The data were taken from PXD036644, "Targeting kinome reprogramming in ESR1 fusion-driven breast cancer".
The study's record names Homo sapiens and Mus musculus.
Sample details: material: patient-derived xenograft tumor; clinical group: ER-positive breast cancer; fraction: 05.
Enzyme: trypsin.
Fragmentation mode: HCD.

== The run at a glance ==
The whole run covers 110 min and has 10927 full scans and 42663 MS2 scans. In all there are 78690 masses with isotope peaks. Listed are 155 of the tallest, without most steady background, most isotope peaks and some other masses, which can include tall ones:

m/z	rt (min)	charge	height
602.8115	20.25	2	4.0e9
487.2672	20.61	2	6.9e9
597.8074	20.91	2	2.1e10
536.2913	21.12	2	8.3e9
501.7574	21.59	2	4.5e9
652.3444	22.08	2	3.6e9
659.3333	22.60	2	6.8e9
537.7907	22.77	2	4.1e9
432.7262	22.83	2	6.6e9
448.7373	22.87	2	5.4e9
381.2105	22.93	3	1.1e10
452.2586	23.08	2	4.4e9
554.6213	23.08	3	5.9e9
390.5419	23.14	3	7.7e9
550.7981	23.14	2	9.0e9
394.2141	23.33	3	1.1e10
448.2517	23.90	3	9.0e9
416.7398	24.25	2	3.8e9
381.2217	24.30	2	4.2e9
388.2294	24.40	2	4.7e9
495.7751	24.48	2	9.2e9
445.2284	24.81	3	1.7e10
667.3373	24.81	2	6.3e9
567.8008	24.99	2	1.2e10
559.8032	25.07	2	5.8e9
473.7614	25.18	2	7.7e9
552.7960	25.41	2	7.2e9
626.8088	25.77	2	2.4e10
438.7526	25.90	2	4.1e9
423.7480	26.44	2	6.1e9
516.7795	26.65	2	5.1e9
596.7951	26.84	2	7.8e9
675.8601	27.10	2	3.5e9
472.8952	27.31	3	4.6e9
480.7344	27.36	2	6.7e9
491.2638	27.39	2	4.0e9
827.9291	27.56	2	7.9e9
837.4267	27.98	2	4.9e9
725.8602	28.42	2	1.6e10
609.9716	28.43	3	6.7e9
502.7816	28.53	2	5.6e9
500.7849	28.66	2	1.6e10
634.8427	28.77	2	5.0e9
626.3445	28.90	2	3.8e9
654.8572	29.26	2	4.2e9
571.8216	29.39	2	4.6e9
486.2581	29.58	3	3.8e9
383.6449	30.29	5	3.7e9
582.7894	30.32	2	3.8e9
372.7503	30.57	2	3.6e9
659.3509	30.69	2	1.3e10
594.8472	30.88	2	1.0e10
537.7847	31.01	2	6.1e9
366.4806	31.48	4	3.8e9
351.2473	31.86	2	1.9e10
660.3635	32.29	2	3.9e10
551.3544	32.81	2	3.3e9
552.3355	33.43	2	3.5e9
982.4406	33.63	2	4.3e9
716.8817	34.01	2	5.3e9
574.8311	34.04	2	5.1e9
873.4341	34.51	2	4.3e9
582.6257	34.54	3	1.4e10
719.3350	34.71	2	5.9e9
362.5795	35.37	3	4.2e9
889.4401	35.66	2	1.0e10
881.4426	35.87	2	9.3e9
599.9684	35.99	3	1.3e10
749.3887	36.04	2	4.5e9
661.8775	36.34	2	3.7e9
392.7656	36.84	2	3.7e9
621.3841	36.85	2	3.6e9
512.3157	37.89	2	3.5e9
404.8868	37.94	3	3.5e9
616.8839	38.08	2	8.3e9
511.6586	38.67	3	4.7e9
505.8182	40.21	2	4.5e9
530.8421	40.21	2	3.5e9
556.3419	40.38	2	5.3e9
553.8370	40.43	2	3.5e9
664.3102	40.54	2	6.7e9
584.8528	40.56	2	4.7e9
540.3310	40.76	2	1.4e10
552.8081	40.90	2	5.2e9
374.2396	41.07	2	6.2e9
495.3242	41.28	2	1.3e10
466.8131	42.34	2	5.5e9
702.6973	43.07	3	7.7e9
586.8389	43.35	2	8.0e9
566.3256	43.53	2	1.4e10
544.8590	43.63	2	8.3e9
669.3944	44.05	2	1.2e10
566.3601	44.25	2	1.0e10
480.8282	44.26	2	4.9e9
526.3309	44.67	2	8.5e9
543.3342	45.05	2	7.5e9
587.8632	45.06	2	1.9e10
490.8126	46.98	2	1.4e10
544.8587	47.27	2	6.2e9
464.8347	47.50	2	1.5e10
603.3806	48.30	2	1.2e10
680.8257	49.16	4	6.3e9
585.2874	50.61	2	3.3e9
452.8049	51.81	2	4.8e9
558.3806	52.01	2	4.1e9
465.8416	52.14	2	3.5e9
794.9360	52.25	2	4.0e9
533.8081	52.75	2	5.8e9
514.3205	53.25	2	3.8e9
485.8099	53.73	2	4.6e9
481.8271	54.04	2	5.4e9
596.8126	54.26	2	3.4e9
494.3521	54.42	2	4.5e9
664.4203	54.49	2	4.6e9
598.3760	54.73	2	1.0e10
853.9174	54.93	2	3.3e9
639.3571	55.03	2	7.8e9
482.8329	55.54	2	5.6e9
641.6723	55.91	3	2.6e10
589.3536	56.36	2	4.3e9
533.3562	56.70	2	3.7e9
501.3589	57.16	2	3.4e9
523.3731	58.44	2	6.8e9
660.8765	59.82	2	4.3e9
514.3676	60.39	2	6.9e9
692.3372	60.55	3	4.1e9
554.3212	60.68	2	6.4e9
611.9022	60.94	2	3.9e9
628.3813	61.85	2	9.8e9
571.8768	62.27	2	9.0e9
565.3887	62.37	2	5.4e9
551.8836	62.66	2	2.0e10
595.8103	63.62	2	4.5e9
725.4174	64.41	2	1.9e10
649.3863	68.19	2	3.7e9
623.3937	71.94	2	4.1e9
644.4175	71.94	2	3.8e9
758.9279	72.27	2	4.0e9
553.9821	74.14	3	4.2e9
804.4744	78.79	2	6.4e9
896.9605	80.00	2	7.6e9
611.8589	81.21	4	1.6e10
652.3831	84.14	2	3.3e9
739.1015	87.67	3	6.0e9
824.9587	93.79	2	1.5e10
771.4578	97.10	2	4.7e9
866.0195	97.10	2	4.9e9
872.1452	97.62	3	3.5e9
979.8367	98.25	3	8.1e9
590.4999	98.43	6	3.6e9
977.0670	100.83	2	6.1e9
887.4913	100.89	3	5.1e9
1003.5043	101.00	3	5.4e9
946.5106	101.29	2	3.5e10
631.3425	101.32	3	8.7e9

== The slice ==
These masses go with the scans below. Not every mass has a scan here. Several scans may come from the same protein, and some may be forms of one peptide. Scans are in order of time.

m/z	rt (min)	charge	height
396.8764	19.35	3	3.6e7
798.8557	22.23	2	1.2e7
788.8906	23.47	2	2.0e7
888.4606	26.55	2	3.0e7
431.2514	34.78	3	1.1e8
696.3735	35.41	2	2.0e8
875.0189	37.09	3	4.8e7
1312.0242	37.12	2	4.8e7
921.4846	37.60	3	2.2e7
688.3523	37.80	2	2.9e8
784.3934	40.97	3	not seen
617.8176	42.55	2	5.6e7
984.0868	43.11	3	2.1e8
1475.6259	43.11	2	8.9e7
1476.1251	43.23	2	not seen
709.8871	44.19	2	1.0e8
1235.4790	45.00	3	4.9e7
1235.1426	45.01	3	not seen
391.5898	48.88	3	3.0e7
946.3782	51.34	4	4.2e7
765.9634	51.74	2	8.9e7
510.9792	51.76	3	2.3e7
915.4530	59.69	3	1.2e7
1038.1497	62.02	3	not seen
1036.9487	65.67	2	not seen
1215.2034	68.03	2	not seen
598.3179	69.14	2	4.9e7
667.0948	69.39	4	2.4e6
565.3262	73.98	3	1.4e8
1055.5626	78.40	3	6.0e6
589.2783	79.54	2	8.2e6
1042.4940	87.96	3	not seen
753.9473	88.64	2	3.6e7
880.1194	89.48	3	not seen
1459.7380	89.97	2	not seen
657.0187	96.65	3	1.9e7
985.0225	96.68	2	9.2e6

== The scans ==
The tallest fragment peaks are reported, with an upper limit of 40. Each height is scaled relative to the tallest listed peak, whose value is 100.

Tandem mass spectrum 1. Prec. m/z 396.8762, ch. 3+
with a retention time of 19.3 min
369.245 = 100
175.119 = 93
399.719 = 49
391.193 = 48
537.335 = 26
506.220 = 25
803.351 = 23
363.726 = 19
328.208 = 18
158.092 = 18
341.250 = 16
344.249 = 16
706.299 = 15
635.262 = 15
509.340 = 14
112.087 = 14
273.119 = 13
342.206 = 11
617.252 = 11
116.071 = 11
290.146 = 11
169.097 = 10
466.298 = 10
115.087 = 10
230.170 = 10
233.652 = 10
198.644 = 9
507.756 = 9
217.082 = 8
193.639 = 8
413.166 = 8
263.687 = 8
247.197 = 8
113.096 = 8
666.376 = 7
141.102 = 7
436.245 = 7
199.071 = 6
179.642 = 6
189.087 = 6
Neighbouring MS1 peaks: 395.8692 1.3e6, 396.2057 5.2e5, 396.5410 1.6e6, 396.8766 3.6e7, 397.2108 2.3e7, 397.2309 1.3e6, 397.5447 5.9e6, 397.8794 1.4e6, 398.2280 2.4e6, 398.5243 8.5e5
Proposed sequence: (+229.16)-RPAEDTDR
Confidence: 99%
From: AT-rich interactive domain-containing protein 2 (ARID2, Q68CP9)
Fragment ions:
175.119	y1
290.146	y2
391.193	y3
506.220	y4
635.262	y5
706.299	y6
803.351	y7
193.639	b1^2
342.206	b4^2
399.719	b5^2
507.756	b7^2
158.092	y1-17
273.119	y2-17
617.252	y5-18
466.298	b2-17
233.652	b2-17^2
537.335	b3-17
666.376	b4-17
141.102	int. PA-28
169.097	int. PA
189.087	int. DT-28
199.071	int. DT-18
217.082	int. DT
413.166	int. PAED
112.087	immonium R-17
230.170	whole tag

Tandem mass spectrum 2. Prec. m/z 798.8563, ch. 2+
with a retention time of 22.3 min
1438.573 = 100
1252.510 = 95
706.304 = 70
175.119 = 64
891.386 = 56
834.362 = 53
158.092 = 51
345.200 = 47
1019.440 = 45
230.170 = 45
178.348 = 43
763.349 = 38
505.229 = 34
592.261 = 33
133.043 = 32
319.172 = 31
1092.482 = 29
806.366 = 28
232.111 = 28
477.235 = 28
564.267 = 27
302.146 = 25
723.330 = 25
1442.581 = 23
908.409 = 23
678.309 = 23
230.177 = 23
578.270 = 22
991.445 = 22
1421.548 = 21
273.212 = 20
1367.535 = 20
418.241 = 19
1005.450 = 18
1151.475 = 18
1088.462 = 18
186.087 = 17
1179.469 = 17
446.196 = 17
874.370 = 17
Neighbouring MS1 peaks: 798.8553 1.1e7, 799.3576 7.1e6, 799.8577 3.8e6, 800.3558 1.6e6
Proposed sequence: (+229.16)-DC(+57.02)SNQGQC(+57.02)VSGR
Confidence: 99%
From: Tenascin (Tnc, Q80YX1, Mus musculus)
Fragment ions:
175.119	y1
319.172	y3
418.241	y4
578.270	y5
763.349	y7
1005.450	y9
1092.482	y10
1252.510	y11
345.200	b1
505.229	b2
592.261	b3
706.304	b4
834.362	b5
891.386	b6
1019.440	b7
1179.469	b8
158.092	y1-17
302.146	y3-17
477.235	a2
564.267	a3
678.309	a4
806.366	a5
991.445	a7
1151.475	a8
186.087	int. QG
133.043	immonium C(cam)
230.170	whole tag

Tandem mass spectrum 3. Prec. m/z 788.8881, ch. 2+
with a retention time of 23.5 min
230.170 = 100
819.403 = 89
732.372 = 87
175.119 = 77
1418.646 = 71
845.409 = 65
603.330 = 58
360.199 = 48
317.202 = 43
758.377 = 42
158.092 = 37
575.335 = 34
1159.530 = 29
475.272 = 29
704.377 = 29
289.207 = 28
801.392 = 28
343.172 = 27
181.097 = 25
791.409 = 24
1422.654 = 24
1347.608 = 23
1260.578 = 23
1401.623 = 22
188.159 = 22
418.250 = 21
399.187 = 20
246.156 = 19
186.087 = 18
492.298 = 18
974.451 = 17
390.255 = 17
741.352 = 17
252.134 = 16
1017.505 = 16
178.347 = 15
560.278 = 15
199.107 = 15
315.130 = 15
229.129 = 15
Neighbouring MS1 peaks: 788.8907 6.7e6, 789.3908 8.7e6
Proposed sequence: (+229.16)-STGQESPTAENAR
Confidence: 99%
From: Ribosomal biogenesis protein LAS1L (LAS1L, Q9Y4W2)
Fragment ions:
175.119	y1
246.156	y2
360.199	y3
560.278	y5
758.377	y7
845.409	y8
974.451	y9
1159.530	y11
1260.578	y12
317.202	b1
418.250	b2
475.272	b3
603.330	b4
732.372	b5
819.403	b6
1017.505	b8
158.092	y1-17
229.129	y2-17
343.172	y3-17
741.352	y7-17
801.392	b6-18
289.207	a1
390.255	a2
575.335	a4
704.377	a5
791.409	a6
181.097	int. PT-18
186.087	int. GQ
199.107	int. PT
315.130	int. GQE
399.187	int. PTAE
230.170	whole tag

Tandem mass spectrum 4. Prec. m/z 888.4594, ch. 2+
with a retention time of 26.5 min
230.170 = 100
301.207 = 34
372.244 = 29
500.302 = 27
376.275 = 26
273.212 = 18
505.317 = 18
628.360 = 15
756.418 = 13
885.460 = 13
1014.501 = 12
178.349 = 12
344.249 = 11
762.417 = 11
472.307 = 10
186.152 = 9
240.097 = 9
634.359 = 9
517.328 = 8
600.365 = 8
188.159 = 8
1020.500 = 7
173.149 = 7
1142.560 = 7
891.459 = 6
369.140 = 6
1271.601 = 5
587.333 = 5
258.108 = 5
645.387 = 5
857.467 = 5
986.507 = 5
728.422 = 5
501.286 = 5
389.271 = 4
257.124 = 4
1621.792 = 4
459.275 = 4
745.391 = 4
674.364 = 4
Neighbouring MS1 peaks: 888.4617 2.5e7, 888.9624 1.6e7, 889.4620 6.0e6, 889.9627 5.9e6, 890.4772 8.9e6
Proposed sequence: (+229.16)-AAQQQEEQEEK(+229.16)
Confidence: 99%
From: Immunoglobulin-binding protein 1 (IGBP1, P78318)
Fragment ions:
376.275	y1
505.317	y2
634.359	y3
762.417	y4
891.459	y5
1020.500	y6
301.207	b1
372.244	b2
500.302	b3
628.360	b4
756.418	b5
885.460	b6
1014.501	b7
1142.560	b8
1271.601	b9
745.391	y4-17
273.212	a1
344.249	a2
472.307	a3
600.365	a4
728.422	a5
857.467	a6
986.507	a7
240.097	int. QE-18
257.124	int. QQ
258.108	int. QE
230.170	whole tag

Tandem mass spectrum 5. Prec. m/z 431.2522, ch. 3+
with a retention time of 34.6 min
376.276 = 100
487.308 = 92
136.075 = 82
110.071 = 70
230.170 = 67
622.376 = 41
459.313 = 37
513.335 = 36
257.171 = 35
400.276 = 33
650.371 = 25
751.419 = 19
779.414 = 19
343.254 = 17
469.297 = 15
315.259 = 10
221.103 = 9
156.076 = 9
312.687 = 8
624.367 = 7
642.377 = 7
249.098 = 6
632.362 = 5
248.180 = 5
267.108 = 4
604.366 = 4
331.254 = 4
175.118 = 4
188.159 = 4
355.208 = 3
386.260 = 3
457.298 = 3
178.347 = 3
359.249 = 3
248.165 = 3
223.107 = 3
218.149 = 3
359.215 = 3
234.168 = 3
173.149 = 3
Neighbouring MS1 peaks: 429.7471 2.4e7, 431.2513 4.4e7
Proposed sequence: (+229.16)-LGSYEHK(+229.16)
Confidence: 99%
From: Inter-alpha-trypsin inhibitor heavy chain H2 (Itih2, Q61703, Mus musculus)
Fragment ions:
376.276	y1
513.335	y2
257.171	y2^2
642.377	y3
343.254	b1
400.276	b2
487.308	b3
650.371	b4
779.414	b5
359.249	y1-17
624.367	y3-18
312.687	y3-18^2
469.297	b3-18
632.362	b4-18
315.259	a1
459.313	a3
622.376	a4
751.419	a5
249.098	int. EH-18
267.108	int. EH
110.071	immonium H
136.075	immonium Y
230.170	whole tag

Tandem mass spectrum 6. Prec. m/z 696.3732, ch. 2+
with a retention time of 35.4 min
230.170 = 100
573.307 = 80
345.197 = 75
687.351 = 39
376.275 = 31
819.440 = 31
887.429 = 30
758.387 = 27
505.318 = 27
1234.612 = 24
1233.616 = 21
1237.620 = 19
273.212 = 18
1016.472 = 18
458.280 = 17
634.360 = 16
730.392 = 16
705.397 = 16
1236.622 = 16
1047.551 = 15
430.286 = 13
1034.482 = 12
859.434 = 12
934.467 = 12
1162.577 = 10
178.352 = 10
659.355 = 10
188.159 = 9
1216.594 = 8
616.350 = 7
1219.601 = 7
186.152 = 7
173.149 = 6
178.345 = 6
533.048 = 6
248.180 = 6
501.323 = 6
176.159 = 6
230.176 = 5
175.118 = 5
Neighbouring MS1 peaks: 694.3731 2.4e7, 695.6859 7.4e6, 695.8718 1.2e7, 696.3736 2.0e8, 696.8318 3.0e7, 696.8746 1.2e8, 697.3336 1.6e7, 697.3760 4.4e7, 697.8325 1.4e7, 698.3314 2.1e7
Proposed sequence: (+229.16)-DLDNAEEK(+229.16)
Confidence: 99%
From: Rab GTPase-activating protein 1 (RABGAP1, Q9Y3P9)
Fragment ions:
376.275	y1
505.318	y2
634.360	y3
705.397	y4
819.440	y5
934.467	y6
1047.551	y7
345.197	b1
458.280	b2
573.307	b3
687.351	b4
758.387	b5
887.429	b6
1016.472	b7
616.350	y3-18
430.286	a2
659.355	a4
730.392	a5
859.434	a6
230.170	whole tag

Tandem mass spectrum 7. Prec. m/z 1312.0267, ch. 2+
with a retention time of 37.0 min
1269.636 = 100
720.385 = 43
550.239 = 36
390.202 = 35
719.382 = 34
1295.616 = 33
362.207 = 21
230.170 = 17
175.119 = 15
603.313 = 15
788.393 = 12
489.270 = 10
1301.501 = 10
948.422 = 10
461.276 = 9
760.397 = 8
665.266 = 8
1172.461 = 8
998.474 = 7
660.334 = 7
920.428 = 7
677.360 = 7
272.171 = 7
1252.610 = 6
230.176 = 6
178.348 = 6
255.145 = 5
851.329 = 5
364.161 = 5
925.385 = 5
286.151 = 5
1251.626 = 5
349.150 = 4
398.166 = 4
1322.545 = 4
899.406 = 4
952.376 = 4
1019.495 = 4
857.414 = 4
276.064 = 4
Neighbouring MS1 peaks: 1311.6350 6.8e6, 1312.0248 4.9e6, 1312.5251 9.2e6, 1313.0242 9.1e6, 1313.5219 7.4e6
Proposed sequence: (+229.16)-C(+57.02)VNGQC(+57.02)VC(+57.02)DEGYTGEDC(+57.02)SQR
Confidence: 98%
From: Tenascin (Tnc, Q80YX1, Mus musculus)
Fragment ions:
175.119	y1
550.239	y4
665.266	y5
851.329	y7
952.376	y8
1172.461	y10
1301.501	y11
390.202	b1
489.270	b2
603.313	b3
660.334	b4
788.393	b5
948.422	b6
1322.545	b9
286.151	y2-17
362.207	a1
461.276	a2
760.397	a5
920.428	a6
230.170	whole tag

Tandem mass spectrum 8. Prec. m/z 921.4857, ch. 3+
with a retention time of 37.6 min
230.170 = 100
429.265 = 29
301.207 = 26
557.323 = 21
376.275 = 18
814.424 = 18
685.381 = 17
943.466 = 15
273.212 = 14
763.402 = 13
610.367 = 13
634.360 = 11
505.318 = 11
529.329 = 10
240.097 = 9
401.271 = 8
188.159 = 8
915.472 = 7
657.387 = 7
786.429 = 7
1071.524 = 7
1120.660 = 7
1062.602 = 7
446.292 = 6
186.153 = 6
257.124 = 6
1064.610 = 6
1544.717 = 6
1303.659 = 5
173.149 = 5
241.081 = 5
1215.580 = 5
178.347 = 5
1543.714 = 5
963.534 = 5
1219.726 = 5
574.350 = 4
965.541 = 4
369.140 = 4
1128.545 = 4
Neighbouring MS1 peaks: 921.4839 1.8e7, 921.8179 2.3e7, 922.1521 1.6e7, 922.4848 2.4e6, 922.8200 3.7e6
Proposed sequence: (+229.16)-AQQQEEQGSVNDVK(+229.16)EEEK(+229.16)
Confidence: 99%
From: Ribosomal biogenesis protein LAS1L (LAS1L, Q9Y4W2)
Fragment ions:
376.275	y1
505.318	y2
634.360	y3
763.402	y4
1120.660	y5
1219.726	y6
610.367	y6^2
301.207	b1
429.265	b2
557.323	b3
685.381	b4
814.424	b5
943.466	b6
1071.524	b7
1128.545	b8
1215.580	b9
1543.714	b12
273.212	a1
401.271	a2
529.329	a3
657.387	a4
786.429	a5
915.472	precursor-18^3
257.124	int. QQ
230.170	whole tag
1544.717	b12 13C

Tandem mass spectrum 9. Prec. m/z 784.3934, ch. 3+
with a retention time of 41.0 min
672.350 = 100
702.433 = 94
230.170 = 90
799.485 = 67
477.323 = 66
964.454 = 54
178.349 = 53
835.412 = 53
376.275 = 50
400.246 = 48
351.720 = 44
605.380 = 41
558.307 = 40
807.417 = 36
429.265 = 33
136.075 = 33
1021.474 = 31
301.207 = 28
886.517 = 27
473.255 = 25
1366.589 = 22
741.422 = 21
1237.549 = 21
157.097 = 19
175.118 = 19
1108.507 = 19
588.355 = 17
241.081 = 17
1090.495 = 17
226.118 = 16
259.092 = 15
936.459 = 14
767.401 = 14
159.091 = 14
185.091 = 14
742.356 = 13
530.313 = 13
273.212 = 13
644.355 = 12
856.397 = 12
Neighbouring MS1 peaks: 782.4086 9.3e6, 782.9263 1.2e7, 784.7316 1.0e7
Proposed sequence: (+229.16)-AQENYEGSEEVSPPQTK(+229.16)
Confidence: 99%
From: Ubiquitin carboxyl-terminal hydrolase 9X (USP9X, Q93008)
Fragment ions:
376.275	y1
477.323	y2
605.380	y3
702.433	y4
351.720	y4^2
799.485	y5
400.246	y5^2
886.517	y6
301.207	b1
429.265	b2
558.307	b3
672.350	b4
835.412	b5
964.454	b6
1021.474	b7
1108.507	b8
1237.549	b9
1366.589	b10
588.355	y3-17
1090.495	b8-18
273.212	a1
530.313	a3
644.355	a4
807.417	a5
936.459	a6
157.097	int. SP-28
185.091	int. SP
226.118	int. PQ
241.081	int. EE-18
259.092	int. EE
136.075	immonium Y
230.170	whole tag

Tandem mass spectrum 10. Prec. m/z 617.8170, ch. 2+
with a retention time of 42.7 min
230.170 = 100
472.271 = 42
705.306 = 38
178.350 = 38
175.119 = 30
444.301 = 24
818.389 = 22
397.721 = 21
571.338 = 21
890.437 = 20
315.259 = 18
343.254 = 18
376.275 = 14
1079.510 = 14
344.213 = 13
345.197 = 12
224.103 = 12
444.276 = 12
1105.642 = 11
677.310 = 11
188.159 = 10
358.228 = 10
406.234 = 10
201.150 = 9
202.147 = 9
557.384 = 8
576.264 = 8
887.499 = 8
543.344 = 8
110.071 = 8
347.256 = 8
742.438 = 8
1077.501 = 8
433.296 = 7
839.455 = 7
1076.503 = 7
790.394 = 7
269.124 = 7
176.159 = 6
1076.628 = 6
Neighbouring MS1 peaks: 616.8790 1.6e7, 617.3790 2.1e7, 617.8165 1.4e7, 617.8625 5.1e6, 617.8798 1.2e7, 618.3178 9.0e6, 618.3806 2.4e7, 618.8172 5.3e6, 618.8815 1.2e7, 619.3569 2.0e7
Proposed sequence: (+229.16)-DAC(+57.02)ELIER
Confidence: 99%
From: Translation machinery-associated protein 16 (TMA16, Q96EY4)
Fragment ions:
175.119	y1
890.437	y7
345.197	b1
576.264	b3
705.306	b4
818.389	b5
677.310	a4
790.394	a5
230.170	whole tag

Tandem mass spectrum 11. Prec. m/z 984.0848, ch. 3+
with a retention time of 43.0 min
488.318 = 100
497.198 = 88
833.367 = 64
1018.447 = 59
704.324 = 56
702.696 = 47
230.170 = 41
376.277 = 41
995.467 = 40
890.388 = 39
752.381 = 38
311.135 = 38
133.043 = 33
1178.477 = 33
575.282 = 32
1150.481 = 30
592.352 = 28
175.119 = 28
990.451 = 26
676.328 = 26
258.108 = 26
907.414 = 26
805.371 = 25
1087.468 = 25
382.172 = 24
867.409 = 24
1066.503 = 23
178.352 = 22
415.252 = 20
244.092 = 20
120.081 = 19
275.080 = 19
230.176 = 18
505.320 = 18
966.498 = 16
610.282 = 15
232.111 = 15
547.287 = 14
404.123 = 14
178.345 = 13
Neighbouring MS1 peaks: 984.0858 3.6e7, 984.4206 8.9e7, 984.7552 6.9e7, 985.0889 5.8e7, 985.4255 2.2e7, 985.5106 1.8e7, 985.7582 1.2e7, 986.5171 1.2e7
Proposed sequence: (+229.16)-GQC(+57.02)EEGQC(+57.02)VC(+57.02)NEGFAGADC(+57.02)SEK(+229.16)
Confidence: 99%
From: Tenascin (Tnc, Q80YX1, Mus musculus)
Fragment ions:
376.277	y1
505.320	y2
592.352	y3
752.381	y4
867.409	y5
995.467	y7
1066.503	y8
415.252	b2
575.282	b3
704.324	b4
833.367	b5
890.388	b6
1018.447	b7
1178.477	b8
547.287	a3
676.328	a4
805.371	a5
990.451	a7
1150.481	a8
244.092	int. NE
275.080	int. C(+57.02)N
404.123	int. C(+57.02)NE
120.081	immonium F
133.043	immonium C(cam)
230.170	whole tag

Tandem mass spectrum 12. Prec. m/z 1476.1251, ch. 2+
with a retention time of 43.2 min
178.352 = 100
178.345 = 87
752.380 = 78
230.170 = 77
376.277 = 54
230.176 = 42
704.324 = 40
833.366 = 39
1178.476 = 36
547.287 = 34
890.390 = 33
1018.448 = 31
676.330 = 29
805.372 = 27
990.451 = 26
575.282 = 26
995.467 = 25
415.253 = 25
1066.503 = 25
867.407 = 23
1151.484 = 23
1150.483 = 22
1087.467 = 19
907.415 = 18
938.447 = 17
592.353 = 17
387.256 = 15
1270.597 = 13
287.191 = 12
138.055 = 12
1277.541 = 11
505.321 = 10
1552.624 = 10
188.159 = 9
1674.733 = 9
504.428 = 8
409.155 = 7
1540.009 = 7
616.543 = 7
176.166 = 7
Proposed sequence: (+229.16)-GQC(+57.02)EEGQC(+57.02)VC(+57.02)NEGFAGADC(+57.02)SEK(+229.16) with an M+1 precursor
Confidence: 90%
Also possible: (+229.16)-GQC(+57.02)EEGQC(+57.02)VC(+57.02)N(+0.98)EGFAGADC(+57.02)SEK(+229.16), probability 10%
Deamidation and a 13C precursor both add about 1 Da.
From: Tenascin (Tnc, Q80YX1, Mus musculus)
Fragment ions (top candidate):
376.277	y1
505.321	y2
592.353	y3
752.380	y4
867.407	y5
938.447	y6
995.467	y7
1066.503	y8
1270.597	y10
287.191	b1
415.253	b2
575.282	b3
704.324	b4
833.366	b5
890.390	b6
1018.448	b7
1178.476	b8
1277.541	b9
387.256	a2
547.287	a3
676.330	a4
805.372	a5
990.451	a7
1150.483	a8
230.170	whole tag
1151.484	a8 13C

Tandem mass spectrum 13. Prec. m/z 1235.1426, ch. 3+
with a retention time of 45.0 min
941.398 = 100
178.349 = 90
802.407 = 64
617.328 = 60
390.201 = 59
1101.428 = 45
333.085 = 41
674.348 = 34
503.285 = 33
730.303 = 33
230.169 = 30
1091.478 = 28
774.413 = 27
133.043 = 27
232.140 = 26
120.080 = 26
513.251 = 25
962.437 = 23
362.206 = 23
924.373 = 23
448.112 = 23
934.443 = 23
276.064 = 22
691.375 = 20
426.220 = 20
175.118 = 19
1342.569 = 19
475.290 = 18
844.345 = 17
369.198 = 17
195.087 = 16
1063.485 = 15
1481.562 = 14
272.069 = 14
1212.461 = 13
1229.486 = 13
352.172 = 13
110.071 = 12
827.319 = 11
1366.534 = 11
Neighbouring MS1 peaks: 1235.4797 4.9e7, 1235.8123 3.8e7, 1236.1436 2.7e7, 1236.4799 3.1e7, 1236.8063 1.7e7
Proposed sequence: (+229.16)-C(+57.02)LNGQC(+57.02)EC(+57.02)DDGFTGADC(+57.02)GDLQC(+57.02)PNGC(+57.02)SGHGR
Confidence: 99%
From: Tenascin (Tnc, Q80YX1, Mus musculus)
Fragment ions:
175.118	y1
232.140	y2
369.198	y3
426.220	y4
513.251	y5
730.303	y7
844.345	y8
941.398	y9
1101.428	y10
1229.486	y11
1342.569	y12
390.201	b1
503.285	b2
617.328	b3
674.348	b4
802.407	b5
962.437	b6
1091.478	b7
1366.534	b9
1481.562	b10
352.172	y3-17
827.319	y8-17
924.373	y9-17
1212.461	y11-17
362.206	a1
475.290	a2
774.413	a5
934.443	a6
1063.485	a7
195.087	int. GH
276.064	int. C(+57.02)D
333.085	int. DC(+57.02)G
448.112	int. C(+57.02)DDG
110.071	immonium H
120.080	immonium F
133.043	immonium C(cam)
230.169	whole tag

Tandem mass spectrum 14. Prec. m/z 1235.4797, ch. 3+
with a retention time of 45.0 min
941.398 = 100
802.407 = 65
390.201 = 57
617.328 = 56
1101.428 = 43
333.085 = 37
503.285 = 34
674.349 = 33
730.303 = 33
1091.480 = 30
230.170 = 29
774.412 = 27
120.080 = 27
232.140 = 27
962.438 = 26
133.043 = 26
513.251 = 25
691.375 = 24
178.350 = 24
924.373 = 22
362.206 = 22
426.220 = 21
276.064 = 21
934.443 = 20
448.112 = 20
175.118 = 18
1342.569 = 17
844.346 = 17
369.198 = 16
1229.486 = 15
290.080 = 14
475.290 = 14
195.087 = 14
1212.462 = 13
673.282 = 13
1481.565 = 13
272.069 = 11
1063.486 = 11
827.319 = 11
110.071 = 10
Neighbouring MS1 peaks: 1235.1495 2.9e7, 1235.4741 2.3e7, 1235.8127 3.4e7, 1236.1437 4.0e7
Proposed sequence: (+229.16)-C(+57.02)LNGQC(+57.02)EC(+57.02)DDGFTGADC(+57.02)GDLQC(+57.02)PNGC(+57.02)SGHGR with an M+1 precursor
Confidence: 99%
From: Tenascin (Tnc, Q80YX1, Mus musculus)
Fragment ions:
175.118	y1
232.140	y2
369.198	y3
426.220	y4
513.251	y5
673.282	y6
730.303	y7
844.346	y8
941.398	y9
1101.428	y10
1229.486	y11
1342.569	y12
390.201	b1
503.285	b2
617.328	b3
674.349	b4
802.407	b5
962.438	b6
1091.480	b7
1481.565	b10
827.319	y8-17
924.373	y9-17
1212.462	y11-17
362.206	a1
475.290	a2
774.412	a5
934.443	a6
1063.486	a7
195.087	int. GH
272.069	int. C(+57.02)E-18
276.064	int. C(+57.02)D
290.080	int. C(+57.02)E
333.085	int. DC(+57.02)G
448.112	int. C(+57.02)DDG
110.071	immonium H
120.080	immonium F
133.043	immonium C(cam)
230.170	whole tag

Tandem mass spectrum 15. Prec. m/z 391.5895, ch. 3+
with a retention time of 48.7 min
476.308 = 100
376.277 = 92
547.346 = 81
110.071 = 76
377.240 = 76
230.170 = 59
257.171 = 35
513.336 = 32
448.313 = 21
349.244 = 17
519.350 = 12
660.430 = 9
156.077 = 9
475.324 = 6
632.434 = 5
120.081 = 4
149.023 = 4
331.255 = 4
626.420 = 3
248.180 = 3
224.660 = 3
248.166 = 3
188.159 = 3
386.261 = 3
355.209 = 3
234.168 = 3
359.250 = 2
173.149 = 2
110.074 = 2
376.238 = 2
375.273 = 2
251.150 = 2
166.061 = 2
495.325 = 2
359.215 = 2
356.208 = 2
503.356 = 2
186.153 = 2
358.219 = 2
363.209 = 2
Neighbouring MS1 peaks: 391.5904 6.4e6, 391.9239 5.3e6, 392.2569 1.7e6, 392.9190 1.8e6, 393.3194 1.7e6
Proposed sequence: no confident match

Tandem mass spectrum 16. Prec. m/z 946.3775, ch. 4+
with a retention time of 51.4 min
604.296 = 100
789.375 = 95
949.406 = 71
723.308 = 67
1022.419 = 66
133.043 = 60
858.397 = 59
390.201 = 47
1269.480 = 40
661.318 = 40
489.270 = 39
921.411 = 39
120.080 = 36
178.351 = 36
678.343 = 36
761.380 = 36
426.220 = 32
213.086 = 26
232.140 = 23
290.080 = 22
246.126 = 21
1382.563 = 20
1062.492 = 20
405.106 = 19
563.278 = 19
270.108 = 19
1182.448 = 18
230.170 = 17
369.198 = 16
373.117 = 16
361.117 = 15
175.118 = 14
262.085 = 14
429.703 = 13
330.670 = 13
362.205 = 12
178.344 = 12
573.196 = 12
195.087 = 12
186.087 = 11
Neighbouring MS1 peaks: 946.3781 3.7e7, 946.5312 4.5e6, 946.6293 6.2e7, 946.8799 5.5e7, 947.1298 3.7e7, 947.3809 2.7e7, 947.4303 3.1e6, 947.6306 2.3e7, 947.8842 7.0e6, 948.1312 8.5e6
Proposed sequence: (+229.16)-C(+57.02)VDGQC(+57.02)IC(+57.02)EDGFTGPDC(+57.02)AELSC(+57.02)PSDC(+57.02)HGHGR
Confidence: 99%
From: Tenascin (Tnc, Q80YX1, Mus musculus)
Fragment ions:
175.118	y1
232.140	y2
369.198	y3
426.220	y4
563.278	y5
723.308	y6
1022.419	y9
1182.448	y10
1269.480	y11
1382.563	y12
390.201	b1
489.270	b2
604.296	b3
661.318	b4
789.375	b5
949.406	b6
1062.492	b7
362.205	a1
761.380	a5
921.411	a6
186.087	int. GQ
195.087	int. HG
213.086	int. PD
262.085	int. C(+57.02)E-28
270.108	int. GPD
290.080	int. C(+57.02)E
361.117	int. C(+57.02)AE
373.117	int. PDC(+57.02)
405.106	int. C(+57.02)ED
573.196	int. PDC(+57.02)AE
120.080	immonium F
133.043	immonium C(cam)
230.170	whole tag

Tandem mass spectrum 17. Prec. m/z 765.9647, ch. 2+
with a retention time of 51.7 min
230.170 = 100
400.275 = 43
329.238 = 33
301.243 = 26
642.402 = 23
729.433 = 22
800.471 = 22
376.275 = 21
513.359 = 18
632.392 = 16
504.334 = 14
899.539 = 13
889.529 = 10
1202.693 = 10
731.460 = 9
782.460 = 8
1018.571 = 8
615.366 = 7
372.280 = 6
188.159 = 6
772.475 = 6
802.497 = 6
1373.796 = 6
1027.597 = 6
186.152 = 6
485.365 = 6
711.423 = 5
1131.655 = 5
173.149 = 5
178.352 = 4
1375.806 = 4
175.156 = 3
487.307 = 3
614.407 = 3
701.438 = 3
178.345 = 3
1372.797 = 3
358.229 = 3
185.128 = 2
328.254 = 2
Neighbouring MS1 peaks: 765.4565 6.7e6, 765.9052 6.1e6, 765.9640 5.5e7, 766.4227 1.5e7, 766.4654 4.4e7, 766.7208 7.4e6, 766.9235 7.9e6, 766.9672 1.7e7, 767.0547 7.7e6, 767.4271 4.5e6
Proposed sequence: (+229.16)-VAIESAVQQK(+229.16)
Confidence: 99%
From: AT-rich interactive domain-containing protein 2 (ARID2, Q68CP9)
Fragment ions:
376.275	y1
504.334	y2
632.392	y3
731.460	y4
802.497	y5
889.529	y6
1018.571	y7
1131.655	y8
1202.693	y9
329.238	b1
400.275	b2
513.359	b3
642.402	b4
729.433	b5
800.471	b6
899.539	b7
1027.597	b8
487.307	y2-17
615.366	y3-17
711.423	b5-18
782.460	b6-18
301.243	a1
372.280	a2
485.365	a3
614.407	a4
701.438	a5
772.475	a6
185.128	int. AI
230.170	whole tag

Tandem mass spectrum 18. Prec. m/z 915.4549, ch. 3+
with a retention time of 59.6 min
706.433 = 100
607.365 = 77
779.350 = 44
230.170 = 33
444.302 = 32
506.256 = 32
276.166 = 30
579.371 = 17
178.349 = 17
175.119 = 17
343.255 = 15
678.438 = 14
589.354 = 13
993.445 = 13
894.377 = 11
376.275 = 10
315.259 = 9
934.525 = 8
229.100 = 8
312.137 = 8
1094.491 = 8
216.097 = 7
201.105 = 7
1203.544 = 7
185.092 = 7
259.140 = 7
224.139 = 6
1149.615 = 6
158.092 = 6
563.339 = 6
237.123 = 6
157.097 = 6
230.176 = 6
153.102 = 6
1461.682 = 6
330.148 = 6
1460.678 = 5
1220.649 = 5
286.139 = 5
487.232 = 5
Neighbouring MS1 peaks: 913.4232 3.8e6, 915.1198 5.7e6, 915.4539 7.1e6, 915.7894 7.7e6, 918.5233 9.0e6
Proposed sequence: (+229.16)-ITYVPMTGGAPSM(+15.99)VTVDGTDTETR
Confidence: 90%
From: Tenascin (Tnc, Q80YX1, Mus musculus)
Fragment ions:
175.119	y1
276.166	y2
506.256	y4
779.350	y7
894.377	y8
993.445	y9
1094.491	y10
343.255	b1
444.302	b2
607.365	b3
706.433	b4
934.525	b6
1149.615	b9
1220.649	b10
158.092	y1-17
259.140	y2-17
1460.678	y14-64
589.354	b3-18
315.259	a1
579.371	a3
678.438	a4
157.097	int. PS-28
185.092	int. PS
201.105	int. PM-28
216.097	int. TGG
229.100	int. PM
312.137	int. PMT-18
330.148	int. PMT
230.170	whole tag
1461.682	y14-64 13C

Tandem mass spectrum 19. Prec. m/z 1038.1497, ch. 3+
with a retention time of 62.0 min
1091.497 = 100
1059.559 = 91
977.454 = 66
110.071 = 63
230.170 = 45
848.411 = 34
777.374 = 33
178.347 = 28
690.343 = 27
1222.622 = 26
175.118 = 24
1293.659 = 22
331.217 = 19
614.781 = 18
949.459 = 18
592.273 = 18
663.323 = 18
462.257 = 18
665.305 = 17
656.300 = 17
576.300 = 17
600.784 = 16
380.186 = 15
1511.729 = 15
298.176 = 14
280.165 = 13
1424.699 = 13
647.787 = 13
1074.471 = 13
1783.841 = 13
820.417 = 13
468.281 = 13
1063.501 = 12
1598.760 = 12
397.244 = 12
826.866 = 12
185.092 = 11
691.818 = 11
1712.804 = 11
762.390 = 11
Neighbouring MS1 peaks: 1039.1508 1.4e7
Proposed sequence: (+229.16)-TMNNSAENHTANSSMAYPSLVAMASQR
Confidence: 99%
From: Immunoglobulin-binding protein 1 (IGBP1, P78318)
Fragment ions:
175.118	y1
663.323	y6
762.390	y7
1059.559	y10
1222.622	y11
1293.659	y12
1424.699	y13
1511.729	y14
1598.760	y15
1712.804	y16
1783.841	y17
331.217	b1
462.257	b2
576.300	b3
690.343	b4
777.374	b5
848.411	b6
977.454	b7
1091.497	b8
614.781	b9^2
665.305	b10^2
1074.471	b8-17
656.300	b10-18^2
691.818	b11-18^2
820.417	a6
949.459	a7
1063.501	a8
185.092	int. PS
280.165	int. PSL-18
298.176	int. PSL
397.244	int. PSLV
468.281	int. PSLVA
110.071	immonium H
230.170	whole tag

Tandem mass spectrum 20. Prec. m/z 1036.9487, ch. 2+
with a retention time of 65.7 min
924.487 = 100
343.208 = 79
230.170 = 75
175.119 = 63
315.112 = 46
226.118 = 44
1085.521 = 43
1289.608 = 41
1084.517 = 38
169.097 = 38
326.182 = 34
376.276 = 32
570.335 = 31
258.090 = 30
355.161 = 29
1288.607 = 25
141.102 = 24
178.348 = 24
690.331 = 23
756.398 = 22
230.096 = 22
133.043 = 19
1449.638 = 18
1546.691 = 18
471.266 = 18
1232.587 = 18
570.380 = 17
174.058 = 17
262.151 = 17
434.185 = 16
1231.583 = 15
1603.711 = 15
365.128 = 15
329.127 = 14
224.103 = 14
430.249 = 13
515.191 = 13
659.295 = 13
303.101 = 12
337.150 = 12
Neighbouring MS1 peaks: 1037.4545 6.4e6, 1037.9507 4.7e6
Proposed sequence: (+42.01)-MEPAGPC(+57.02)GFC(+57.02)PAGEVQPAR
Confidence: 99%
From: Zinc finger HIT domain-containing protein 2 (ZNHIT2, Q9UHR6)
Fragment ions:
175.119	y1
343.208	y3
471.266	y4
570.335	y5
756.398	y7
924.487	y9
1084.517	y10
1231.583	y11
1288.607	y12
174.058	b1
303.101	b2
326.182	y3-17
226.118	int. PAG
315.112	int. GPC(+57.02)
329.127	int. C(+57.02)PA
355.161	int. EPAG
365.128	int. C(+57.02)GF
133.043	immonium C(cam)
1085.521	y10 13C
1232.587	y11 13C

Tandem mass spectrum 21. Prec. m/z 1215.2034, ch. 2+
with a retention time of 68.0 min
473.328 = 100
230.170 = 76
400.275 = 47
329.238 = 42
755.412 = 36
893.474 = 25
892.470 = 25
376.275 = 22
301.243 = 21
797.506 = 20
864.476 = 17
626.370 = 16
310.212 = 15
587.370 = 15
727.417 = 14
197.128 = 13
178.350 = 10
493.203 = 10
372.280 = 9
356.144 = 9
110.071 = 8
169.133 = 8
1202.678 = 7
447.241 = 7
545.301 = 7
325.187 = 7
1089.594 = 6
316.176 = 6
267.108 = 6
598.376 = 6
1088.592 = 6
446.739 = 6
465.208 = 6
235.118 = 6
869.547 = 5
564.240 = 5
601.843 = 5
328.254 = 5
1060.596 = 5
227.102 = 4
Proposed sequence: (+229.16)-VAPEEHPILLTEAPLNPK(+229.16) with an M+3 precursor
Confidence: 99%
From: POTE ankyrin domain family member E (POTEE, Q6S8J3) (or a close relative)
Fragment ions:
376.275	y1
473.328	y2
587.370	y3
797.506	y5
329.238	b1
400.275	b2
626.370	b4
755.412	b5
892.470	b6
301.243	a1
372.280	a2
598.376	a4
727.417	a5
864.476	a6
227.102	int. PE
235.118	int. HP
267.108	int. EH
325.187	int. PLN
356.144	int. PEE
493.203	int. PEEH
110.071	immonium H
230.170	whole tag
893.474	b6 13C

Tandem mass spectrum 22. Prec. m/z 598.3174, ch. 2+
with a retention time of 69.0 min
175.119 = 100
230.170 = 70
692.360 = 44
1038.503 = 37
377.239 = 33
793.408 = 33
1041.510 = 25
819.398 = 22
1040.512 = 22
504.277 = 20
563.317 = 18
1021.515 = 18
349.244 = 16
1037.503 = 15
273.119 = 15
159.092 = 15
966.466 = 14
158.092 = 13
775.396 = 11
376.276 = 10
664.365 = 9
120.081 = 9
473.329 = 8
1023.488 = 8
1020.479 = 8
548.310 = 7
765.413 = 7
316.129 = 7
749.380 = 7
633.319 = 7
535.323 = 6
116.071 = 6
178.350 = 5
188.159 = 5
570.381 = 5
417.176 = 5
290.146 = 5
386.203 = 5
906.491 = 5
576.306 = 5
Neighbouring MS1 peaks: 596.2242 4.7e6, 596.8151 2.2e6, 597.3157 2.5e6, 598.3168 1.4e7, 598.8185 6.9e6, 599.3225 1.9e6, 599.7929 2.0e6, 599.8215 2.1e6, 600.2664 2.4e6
Proposed sequence: (+229.16)-FWETLDR
Confidence: 99%
From: Parafibromin (CDC73, Q6P1J9)
Fragment ions:
175.119	y1
290.146	y2
504.277	y4
633.319	y5
819.398	y6
377.239	b1
563.317	b2
692.360	b3
793.408	b4
906.491	b5
1021.515	b6
158.092	y1-17
273.119	y2-17
386.203	y3-17
775.396	b4-18
349.244	a1
535.323	a2
664.365	a3
765.413	a4
316.129	int. WE
417.176	int. WET
120.081	immonium F
159.092	immonium W
230.170	whole tag

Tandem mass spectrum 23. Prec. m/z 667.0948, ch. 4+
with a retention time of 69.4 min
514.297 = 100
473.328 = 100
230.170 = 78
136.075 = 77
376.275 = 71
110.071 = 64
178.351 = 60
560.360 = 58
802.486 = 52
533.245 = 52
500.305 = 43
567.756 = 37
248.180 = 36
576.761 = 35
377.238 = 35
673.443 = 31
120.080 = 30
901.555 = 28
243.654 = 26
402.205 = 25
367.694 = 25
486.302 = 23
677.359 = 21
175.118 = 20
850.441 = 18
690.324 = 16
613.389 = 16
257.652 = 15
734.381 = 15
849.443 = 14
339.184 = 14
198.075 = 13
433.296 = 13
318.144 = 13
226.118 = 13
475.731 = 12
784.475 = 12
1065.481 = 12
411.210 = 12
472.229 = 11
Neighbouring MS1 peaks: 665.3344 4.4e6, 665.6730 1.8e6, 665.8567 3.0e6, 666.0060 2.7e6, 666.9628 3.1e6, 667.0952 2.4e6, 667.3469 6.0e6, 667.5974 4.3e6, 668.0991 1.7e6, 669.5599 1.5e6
Proposed sequence: (+229.16)-FHYGSEDSLGGFTHVEISPK(+229.16)
Confidence: 99%
From: Tartrate-resistant acid phosphatase type 5 (Acp5, Q05117, Mus musculus)
Fragment ions:
376.275	y1
473.328	y2
560.360	y3
673.443	y4
802.486	y5
901.555	y6
377.238	b1
514.297	b2
257.652	b2^2
677.359	b3
339.184	b3^2
734.381	b4
367.694	b4^2
411.210	b5^2
475.731	b6^2
1065.481	b7
533.245	b7^2
576.761	b8^2
690.324	b11^2
784.475	y5-18
402.205	b5-18^2
567.756	b8-18^2
486.302	a2
110.071	immonium H
120.080	immonium F
136.075	immonium Y
230.170	whole tag

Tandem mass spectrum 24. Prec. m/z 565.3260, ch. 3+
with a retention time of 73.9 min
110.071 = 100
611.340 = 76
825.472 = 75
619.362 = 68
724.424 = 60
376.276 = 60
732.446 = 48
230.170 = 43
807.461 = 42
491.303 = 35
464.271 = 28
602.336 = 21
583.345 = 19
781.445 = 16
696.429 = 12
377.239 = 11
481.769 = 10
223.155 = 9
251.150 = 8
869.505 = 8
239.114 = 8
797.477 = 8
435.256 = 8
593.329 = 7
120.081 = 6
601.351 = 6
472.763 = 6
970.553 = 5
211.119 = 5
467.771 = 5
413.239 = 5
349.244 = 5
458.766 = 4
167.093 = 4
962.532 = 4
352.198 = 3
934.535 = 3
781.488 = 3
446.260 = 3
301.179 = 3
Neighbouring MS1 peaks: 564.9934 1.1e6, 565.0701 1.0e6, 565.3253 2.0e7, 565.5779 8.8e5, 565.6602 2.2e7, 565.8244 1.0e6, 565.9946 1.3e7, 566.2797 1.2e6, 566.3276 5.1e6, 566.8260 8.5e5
Proposed sequence: (+229.16)-FSFITHLQDK(+229.16)
Confidence: 99%
From: AT-rich interactive domain-containing protein 2 (ARID2, Q68CP9)
Fragment ions:
376.276	y1
491.303	y2
619.362	y3
732.446	y4
869.505	y5
435.256	y5^2
970.553	y6
377.239	b1
464.271	b2
611.340	b3
724.424	b4
825.472	b5
962.532	b6
481.769	b6^2
602.336	b8^2
601.351	y3-18
301.179	y3-18^2
446.260	b2-18
593.329	b3-18
807.461	b5-18
472.763	b6-18^2
349.244	a1
583.345	a3
696.429	a4
797.477	a5
934.535	a6
211.119	int. TH-28
223.155	int. HL-28
239.114	int. TH
251.150	int. HL
352.198	int. ITH
110.071	immonium H
120.081	immonium F
230.170	whole tag

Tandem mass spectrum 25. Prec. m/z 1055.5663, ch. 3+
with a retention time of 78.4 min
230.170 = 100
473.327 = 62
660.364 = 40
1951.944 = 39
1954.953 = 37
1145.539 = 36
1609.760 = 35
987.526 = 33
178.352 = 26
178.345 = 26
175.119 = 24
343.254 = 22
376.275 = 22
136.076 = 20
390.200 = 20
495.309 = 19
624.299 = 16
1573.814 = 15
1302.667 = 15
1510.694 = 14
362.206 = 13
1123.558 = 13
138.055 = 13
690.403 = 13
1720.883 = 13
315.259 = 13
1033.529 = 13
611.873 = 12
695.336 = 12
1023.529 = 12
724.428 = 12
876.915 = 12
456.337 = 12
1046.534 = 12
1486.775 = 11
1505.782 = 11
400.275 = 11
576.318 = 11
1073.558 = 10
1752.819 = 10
Proposed sequence: (+229.16)-AVQTRPVLQPQPGSLN(+0.98)SSIWDGSEVLR
Confidence: 25%
Also possible: (+229.16)-AVQTRPVLQPQPGSLNSSIWDGSEVLR with an M+1 precursor, probability 15%
Deamidation and a 13C precursor both add about 1 Da.
From: Protein PAT1 homolog 1 (PATL1, Q86TB9), if the peptide is right
Fragment ions (top candidate):
175.119	y1
660.364	y6
400.275	b2
611.873	b9^2
724.428	b11^2
1486.775	b26-18^2
230.170	whole tag

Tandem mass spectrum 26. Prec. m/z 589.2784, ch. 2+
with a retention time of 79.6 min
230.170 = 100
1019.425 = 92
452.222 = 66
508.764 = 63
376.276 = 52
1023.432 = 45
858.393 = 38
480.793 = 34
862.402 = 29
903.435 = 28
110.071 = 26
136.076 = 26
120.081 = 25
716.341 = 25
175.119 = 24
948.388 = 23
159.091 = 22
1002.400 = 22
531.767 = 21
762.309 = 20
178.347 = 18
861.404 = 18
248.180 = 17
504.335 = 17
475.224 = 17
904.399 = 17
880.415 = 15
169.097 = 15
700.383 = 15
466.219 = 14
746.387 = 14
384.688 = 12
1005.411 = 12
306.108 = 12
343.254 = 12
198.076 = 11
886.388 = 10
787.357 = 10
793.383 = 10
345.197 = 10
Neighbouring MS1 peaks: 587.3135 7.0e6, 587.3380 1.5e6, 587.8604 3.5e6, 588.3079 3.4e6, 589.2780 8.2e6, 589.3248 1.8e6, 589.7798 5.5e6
Proposed sequence: (+229.16)-WMAQYID with a sodium ion in place of a proton (+21.982 Da) (unlocalised)
Confidence: 30%
From: Small COPII coat GTPase SAR1B (SAR1B, Q9Y6B6), if the peptide is right
Fragment ions:
762.309	y6
746.387	b4
136.076	immonium Y
159.091	immonium W
230.170	whole tag

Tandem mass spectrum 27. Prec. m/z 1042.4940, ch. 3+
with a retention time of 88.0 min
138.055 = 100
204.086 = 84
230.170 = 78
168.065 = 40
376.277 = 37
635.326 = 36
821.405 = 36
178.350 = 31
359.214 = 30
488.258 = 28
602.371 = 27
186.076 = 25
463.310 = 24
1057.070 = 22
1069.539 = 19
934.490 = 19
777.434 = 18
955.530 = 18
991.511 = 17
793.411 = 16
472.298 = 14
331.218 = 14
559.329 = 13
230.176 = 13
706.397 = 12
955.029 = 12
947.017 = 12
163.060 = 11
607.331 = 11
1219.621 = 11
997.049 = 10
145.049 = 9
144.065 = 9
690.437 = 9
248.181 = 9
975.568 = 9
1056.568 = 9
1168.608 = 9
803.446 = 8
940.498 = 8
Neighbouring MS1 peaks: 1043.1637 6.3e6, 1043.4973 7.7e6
Proposed sequence: (+229.16)-EEFWLGLDN(+1216.42)LSK(+229.16)
Confidence: 90%
From: Tenascin (Tnc, Q80YX1, Mus musculus)
Fragment ions:
376.277	y1
463.310	y2
690.437	y4
975.568	y7
359.214	b1
488.258	b2
635.326	b3
821.405	b4
934.490	b5
991.511	b6
1219.621	b8
331.218	a1
607.331	a3
793.411	a4
138.055	ox HexNAc fragment
144.065	ox HexNAc fragment
168.065	ox HexNAc-2H2O
186.076	ox HexNAc-H2O
204.086	ox HexNAc
955.029	Y0^2
1056.568	Y1^2
230.170	whole tag
955.530	Y0^2 13C

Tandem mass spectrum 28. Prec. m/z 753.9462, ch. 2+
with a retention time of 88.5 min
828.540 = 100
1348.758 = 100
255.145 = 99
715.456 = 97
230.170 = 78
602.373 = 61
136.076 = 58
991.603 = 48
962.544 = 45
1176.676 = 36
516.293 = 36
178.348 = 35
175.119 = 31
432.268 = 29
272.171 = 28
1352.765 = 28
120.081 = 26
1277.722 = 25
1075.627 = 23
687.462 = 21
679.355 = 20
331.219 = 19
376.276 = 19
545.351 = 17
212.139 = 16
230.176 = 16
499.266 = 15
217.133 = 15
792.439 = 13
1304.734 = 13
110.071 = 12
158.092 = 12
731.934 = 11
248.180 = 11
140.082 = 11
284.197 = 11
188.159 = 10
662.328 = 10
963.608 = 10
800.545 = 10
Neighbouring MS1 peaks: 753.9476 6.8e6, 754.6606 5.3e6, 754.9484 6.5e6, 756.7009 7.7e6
Proposed sequence: (+229.16)-TTIGLLYPFPR
Confidence: 99%
From: Tenascin (Tnc, Q80YX1, Mus musculus)
Fragment ions:
175.119	y1
272.171	y2
516.293	y4
679.355	y5
792.439	y6
962.544	y8
1075.627	y9
1176.676	y10
331.219	b1
432.268	b2
545.351	b3
602.373	b4
715.456	b5
828.540	b6
991.603	b7
158.092	y1-17
255.145	y2-17
499.266	y4-17
662.328	y5-17
687.462	a5
800.545	a6
963.608	a7
284.197	int. IGL
120.081	immonium F
136.076	immonium Y
230.170	whole tag

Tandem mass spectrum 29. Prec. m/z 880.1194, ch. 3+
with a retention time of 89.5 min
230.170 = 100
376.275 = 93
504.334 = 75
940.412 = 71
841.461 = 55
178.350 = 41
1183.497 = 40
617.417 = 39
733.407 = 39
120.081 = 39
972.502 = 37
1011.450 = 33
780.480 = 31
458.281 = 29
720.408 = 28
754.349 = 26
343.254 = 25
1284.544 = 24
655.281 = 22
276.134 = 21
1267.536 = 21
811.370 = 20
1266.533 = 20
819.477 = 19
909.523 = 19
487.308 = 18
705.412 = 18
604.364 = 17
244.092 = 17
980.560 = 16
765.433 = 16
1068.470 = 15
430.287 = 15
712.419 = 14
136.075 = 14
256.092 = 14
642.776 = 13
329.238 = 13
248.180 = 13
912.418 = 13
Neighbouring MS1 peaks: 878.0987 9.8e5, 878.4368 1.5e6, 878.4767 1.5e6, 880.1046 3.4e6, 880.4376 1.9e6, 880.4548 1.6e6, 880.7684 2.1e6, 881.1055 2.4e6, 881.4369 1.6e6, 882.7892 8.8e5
Proposed sequence: (+229.16)-LSPGGAEMFQVQDMVVSQEK(+229.16)
Confidence: 85%
From: Integrin alpha-9 (Itga9, B8JK39, Mus musculus)
Fragment ions:
376.275	y1
720.408	y4
819.477	y5
343.254	b1
430.287	b2
712.419	b6
841.461	b7
972.502	b8
487.308	y2-18
120.081	immonium F
230.170	whole tag

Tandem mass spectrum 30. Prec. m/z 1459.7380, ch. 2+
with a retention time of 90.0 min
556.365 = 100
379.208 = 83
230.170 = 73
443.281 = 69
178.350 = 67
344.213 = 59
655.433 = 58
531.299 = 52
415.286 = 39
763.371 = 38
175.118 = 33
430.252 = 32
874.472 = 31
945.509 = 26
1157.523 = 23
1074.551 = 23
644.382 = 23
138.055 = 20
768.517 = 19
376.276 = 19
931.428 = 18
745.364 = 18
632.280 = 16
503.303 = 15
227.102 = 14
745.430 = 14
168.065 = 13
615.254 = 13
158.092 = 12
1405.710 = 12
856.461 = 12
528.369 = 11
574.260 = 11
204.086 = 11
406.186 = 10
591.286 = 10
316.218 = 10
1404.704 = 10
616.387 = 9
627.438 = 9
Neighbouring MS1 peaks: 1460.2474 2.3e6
Proposed sequence: (+229.16)-AETITEAEPEVDNLLVSDATPDGFR
Confidence: 90%
From: Tenascin (Tnc, Q80YX1, Mus musculus)
Fragment ions:
175.118	y1
379.208	y3
591.286	y5
763.371	y7
1404.704	y13
430.252	b2
531.299	b3
644.382	b4
745.430	b5
874.472	b6
945.509	b7
1074.551	b8
158.092	y1-17
574.260	y5-17
745.364	y7-18
856.461	b6-18
503.303	a3
616.387	a4
230.170	whole tag
1405.710	y13 13C

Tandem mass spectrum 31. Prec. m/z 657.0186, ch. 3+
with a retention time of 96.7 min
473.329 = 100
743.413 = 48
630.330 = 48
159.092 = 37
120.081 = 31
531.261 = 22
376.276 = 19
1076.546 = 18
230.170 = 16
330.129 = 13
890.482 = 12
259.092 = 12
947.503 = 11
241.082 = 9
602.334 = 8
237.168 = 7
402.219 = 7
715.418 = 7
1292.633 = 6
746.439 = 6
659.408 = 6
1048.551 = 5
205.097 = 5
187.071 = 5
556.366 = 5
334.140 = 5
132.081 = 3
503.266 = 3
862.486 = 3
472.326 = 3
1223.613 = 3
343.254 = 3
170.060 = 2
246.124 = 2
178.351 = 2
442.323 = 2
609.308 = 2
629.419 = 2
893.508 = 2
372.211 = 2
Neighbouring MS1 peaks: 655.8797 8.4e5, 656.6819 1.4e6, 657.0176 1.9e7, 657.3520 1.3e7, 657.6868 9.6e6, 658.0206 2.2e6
Proposed sequence: (+229.16)-GDEVIFGEFSWPK(+229.16)
Confidence: 99%
From: Parafibromin (CDC73, Q6P1J9)
Fragment ions:
376.276	y1
473.329	y2
237.168	y2^2
659.408	y3
746.439	y4
893.508	y5
402.219	b2
531.261	b3
630.330	b4
743.413	b5
890.482	b6
947.503	b7
1076.546	b8
1223.613	b9
1292.633	b10-18
503.266	a3
602.334	a4
715.418	a5
862.486	a6
1048.551	a8
187.071	int. GE
205.097	int. FG
334.140	int. FGE
120.081	immonium F
159.092	immonium W
230.170	whole tag

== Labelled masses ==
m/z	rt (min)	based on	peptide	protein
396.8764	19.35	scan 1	(+229.16)-RPAEDTDR	ARID2
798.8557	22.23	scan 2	(+229.16)-DC(+57.02)SNQGQC(+57.02)VSGR	Tnc
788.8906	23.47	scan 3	(+229.16)-STGQESPTAENAR	LAS1L
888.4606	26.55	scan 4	(+229.16)-AAQQQEEQEEK(+229.16)	IGBP1
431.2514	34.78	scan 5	(+229.16)-LGSYEHK(+229.16)	Itih2
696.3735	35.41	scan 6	(+229.16)-DLDNAEEK(+229.16)	RABGAP1
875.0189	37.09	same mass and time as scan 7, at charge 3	(+229.16)-C(+57.02)VNGQC(+57.02)VC(+57.02)DEGYTGEDC(+57.02)SQR	Tnc
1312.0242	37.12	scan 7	(+229.16)-C(+57.02)VNGQC(+57.02)VC(+57.02)DEGYTGEDC(+57.02)SQR	Tnc
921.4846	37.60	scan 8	(+229.16)-AQQQEEQGSVNDVK(+229.16)EEEK(+229.16)	LAS1L
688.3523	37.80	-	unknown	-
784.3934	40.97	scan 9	(+229.16)-AQENYEGSEEVSPPQTK(+229.16)	USP9X
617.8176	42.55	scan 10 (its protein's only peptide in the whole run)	(+229.16)-DAC(+57.02)ELIER	TMA16 (rests on one peptide)
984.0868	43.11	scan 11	(+229.16)-GQC(+57.02)EEGQC(+57.02)VC(+57.02)NEGFAGADC(+57.02)SEK(+229.16)	Tnc
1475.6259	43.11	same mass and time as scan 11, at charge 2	(+229.16)-GQC(+57.02)EEGQC(+57.02)VC(+57.02)NEGFAGADC(+57.02)SEK(+229.16)	Tnc
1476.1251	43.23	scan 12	(+229.16)-GQC(+57.02)EEGQC(+57.02)VC(+57.02)NEGFAGADC(+57.02)SEK(+229.16) with an M+1 precursor	Tnc
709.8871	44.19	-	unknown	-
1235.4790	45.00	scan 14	(+229.16)-C(+57.02)LNGQC(+57.02)EC(+57.02)DDGFTGADC(+57.02)GDLQC(+57.02)PNGC(+57.02)SGHGR with an M+1 precursor	Tnc
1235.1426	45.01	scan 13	(+229.16)-C(+57.02)LNGQC(+57.02)EC(+57.02)DDGFTGADC(+57.02)GDLQC(+57.02)PNGC(+57.02)SGHGR	Tnc
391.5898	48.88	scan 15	unknown	-
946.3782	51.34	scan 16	(+229.16)-C(+57.02)VDGQC(+57.02)IC(+57.02)EDGFTGPDC(+57.02)AELSC(+57.02)PSDC(+57.02)HGHGR	Tnc
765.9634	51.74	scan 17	(+229.16)-VAIESAVQQK(+229.16)	ARID2
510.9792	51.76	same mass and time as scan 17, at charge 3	(+229.16)-VAIESAVQQK(+229.16)	ARID2
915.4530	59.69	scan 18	(+229.16)-ITYVPMTGGAPSM(+15.99)VTVDGTDTETR	Tnc
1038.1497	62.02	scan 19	(+229.16)-TMNNSAENHTANSSMAYPSLVAMASQR	IGBP1
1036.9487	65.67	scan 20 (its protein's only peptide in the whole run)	(+42.01)-MEPAGPC(+57.02)GFC(+57.02)PAGEVQPAR	ZNHIT2 (rests on one peptide)
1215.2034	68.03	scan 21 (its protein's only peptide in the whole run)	(+229.16)-VAPEEHPILLTEAPLNPK(+229.16) with an M+3 precursor	POTEE (or a close relative) (rests on one peptide)
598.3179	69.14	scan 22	(+229.16)-FWETLDR	CDC73
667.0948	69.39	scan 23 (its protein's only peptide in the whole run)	(+229.16)-FHYGSEDSLGGFTHVEISPK(+229.16)	Acp5 (rests on one peptide)
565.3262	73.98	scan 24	(+229.16)-FSFITHLQDK(+229.16)	ARID2
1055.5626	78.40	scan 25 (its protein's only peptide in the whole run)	(+229.16)-AVQTRPVLQPQPGSLN(+0.98)SSIWDGSEVLR (only a guess)	PATL1, if the peptide is right (rests on one peptide)
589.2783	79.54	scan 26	(+229.16)-WMAQYID with a sodium ion in place of a proton (+21.982 Da); the site is not settled (only a guess)	SAR1B, if the peptide is right
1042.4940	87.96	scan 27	(+229.16)-EEFWLGLDN(+1216.42)LSK(+229.16)	Tnc
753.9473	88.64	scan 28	(+229.16)-TTIGLLYPFPR	Tnc
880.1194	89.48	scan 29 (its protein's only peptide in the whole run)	(+229.16)-LSPGGAEMFQVQDMVVSQEK(+229.16)	Itga9 (rests on one peptide)
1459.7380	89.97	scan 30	(+229.16)-AETITEAEPEVDNLLVSDATPDGFR	Tnc
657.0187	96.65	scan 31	(+229.16)-GDEVIFGEFSWPK(+229.16)	CDC73
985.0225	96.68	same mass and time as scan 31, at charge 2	(+229.16)-GDEVIFGEFSWPK(+229.16)	CDC73

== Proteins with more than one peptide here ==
- Scans 1, 17 and 24: 3 peptides of AT-rich interactive domain-containing protein 2 (ARID2, Q68CP9). These scans cover residues 1517-1524, 1568-1577 and 1680-1689 of its 1835 residues.
- Scans 2, 7, 11, 12, 13, 14, 16, 18, 27, 28 and 30: 9 peptides of Tenascin (Tnc, Q80YX1, Mus musculus). These scans cover residues 354-375, 387-437, 511-541, 597-608, 1522-1546, 1651-1674, 1881-1891 and 1961-1972 of its 2110 residues.
- Scans 3 and 8: 2 peptides of Ribosomal biogenesis protein LAS1L (LAS1L, Q9Y4W2). These scans cover residues 552-569 and 612-624 of its 734 residues.
- Scans 4 and 19: 2 peptides of Immunoglobulin-binding protein 1 (IGBP1, P78318). These scans cover residues 129-155 and 296-306 of its 339 residues.
- Scans 22 and 31: 2 peptides of Parafibromin (CDC73, Q6P1J9). These scans cover residues 22-34 and 514-520 of its 531 residues.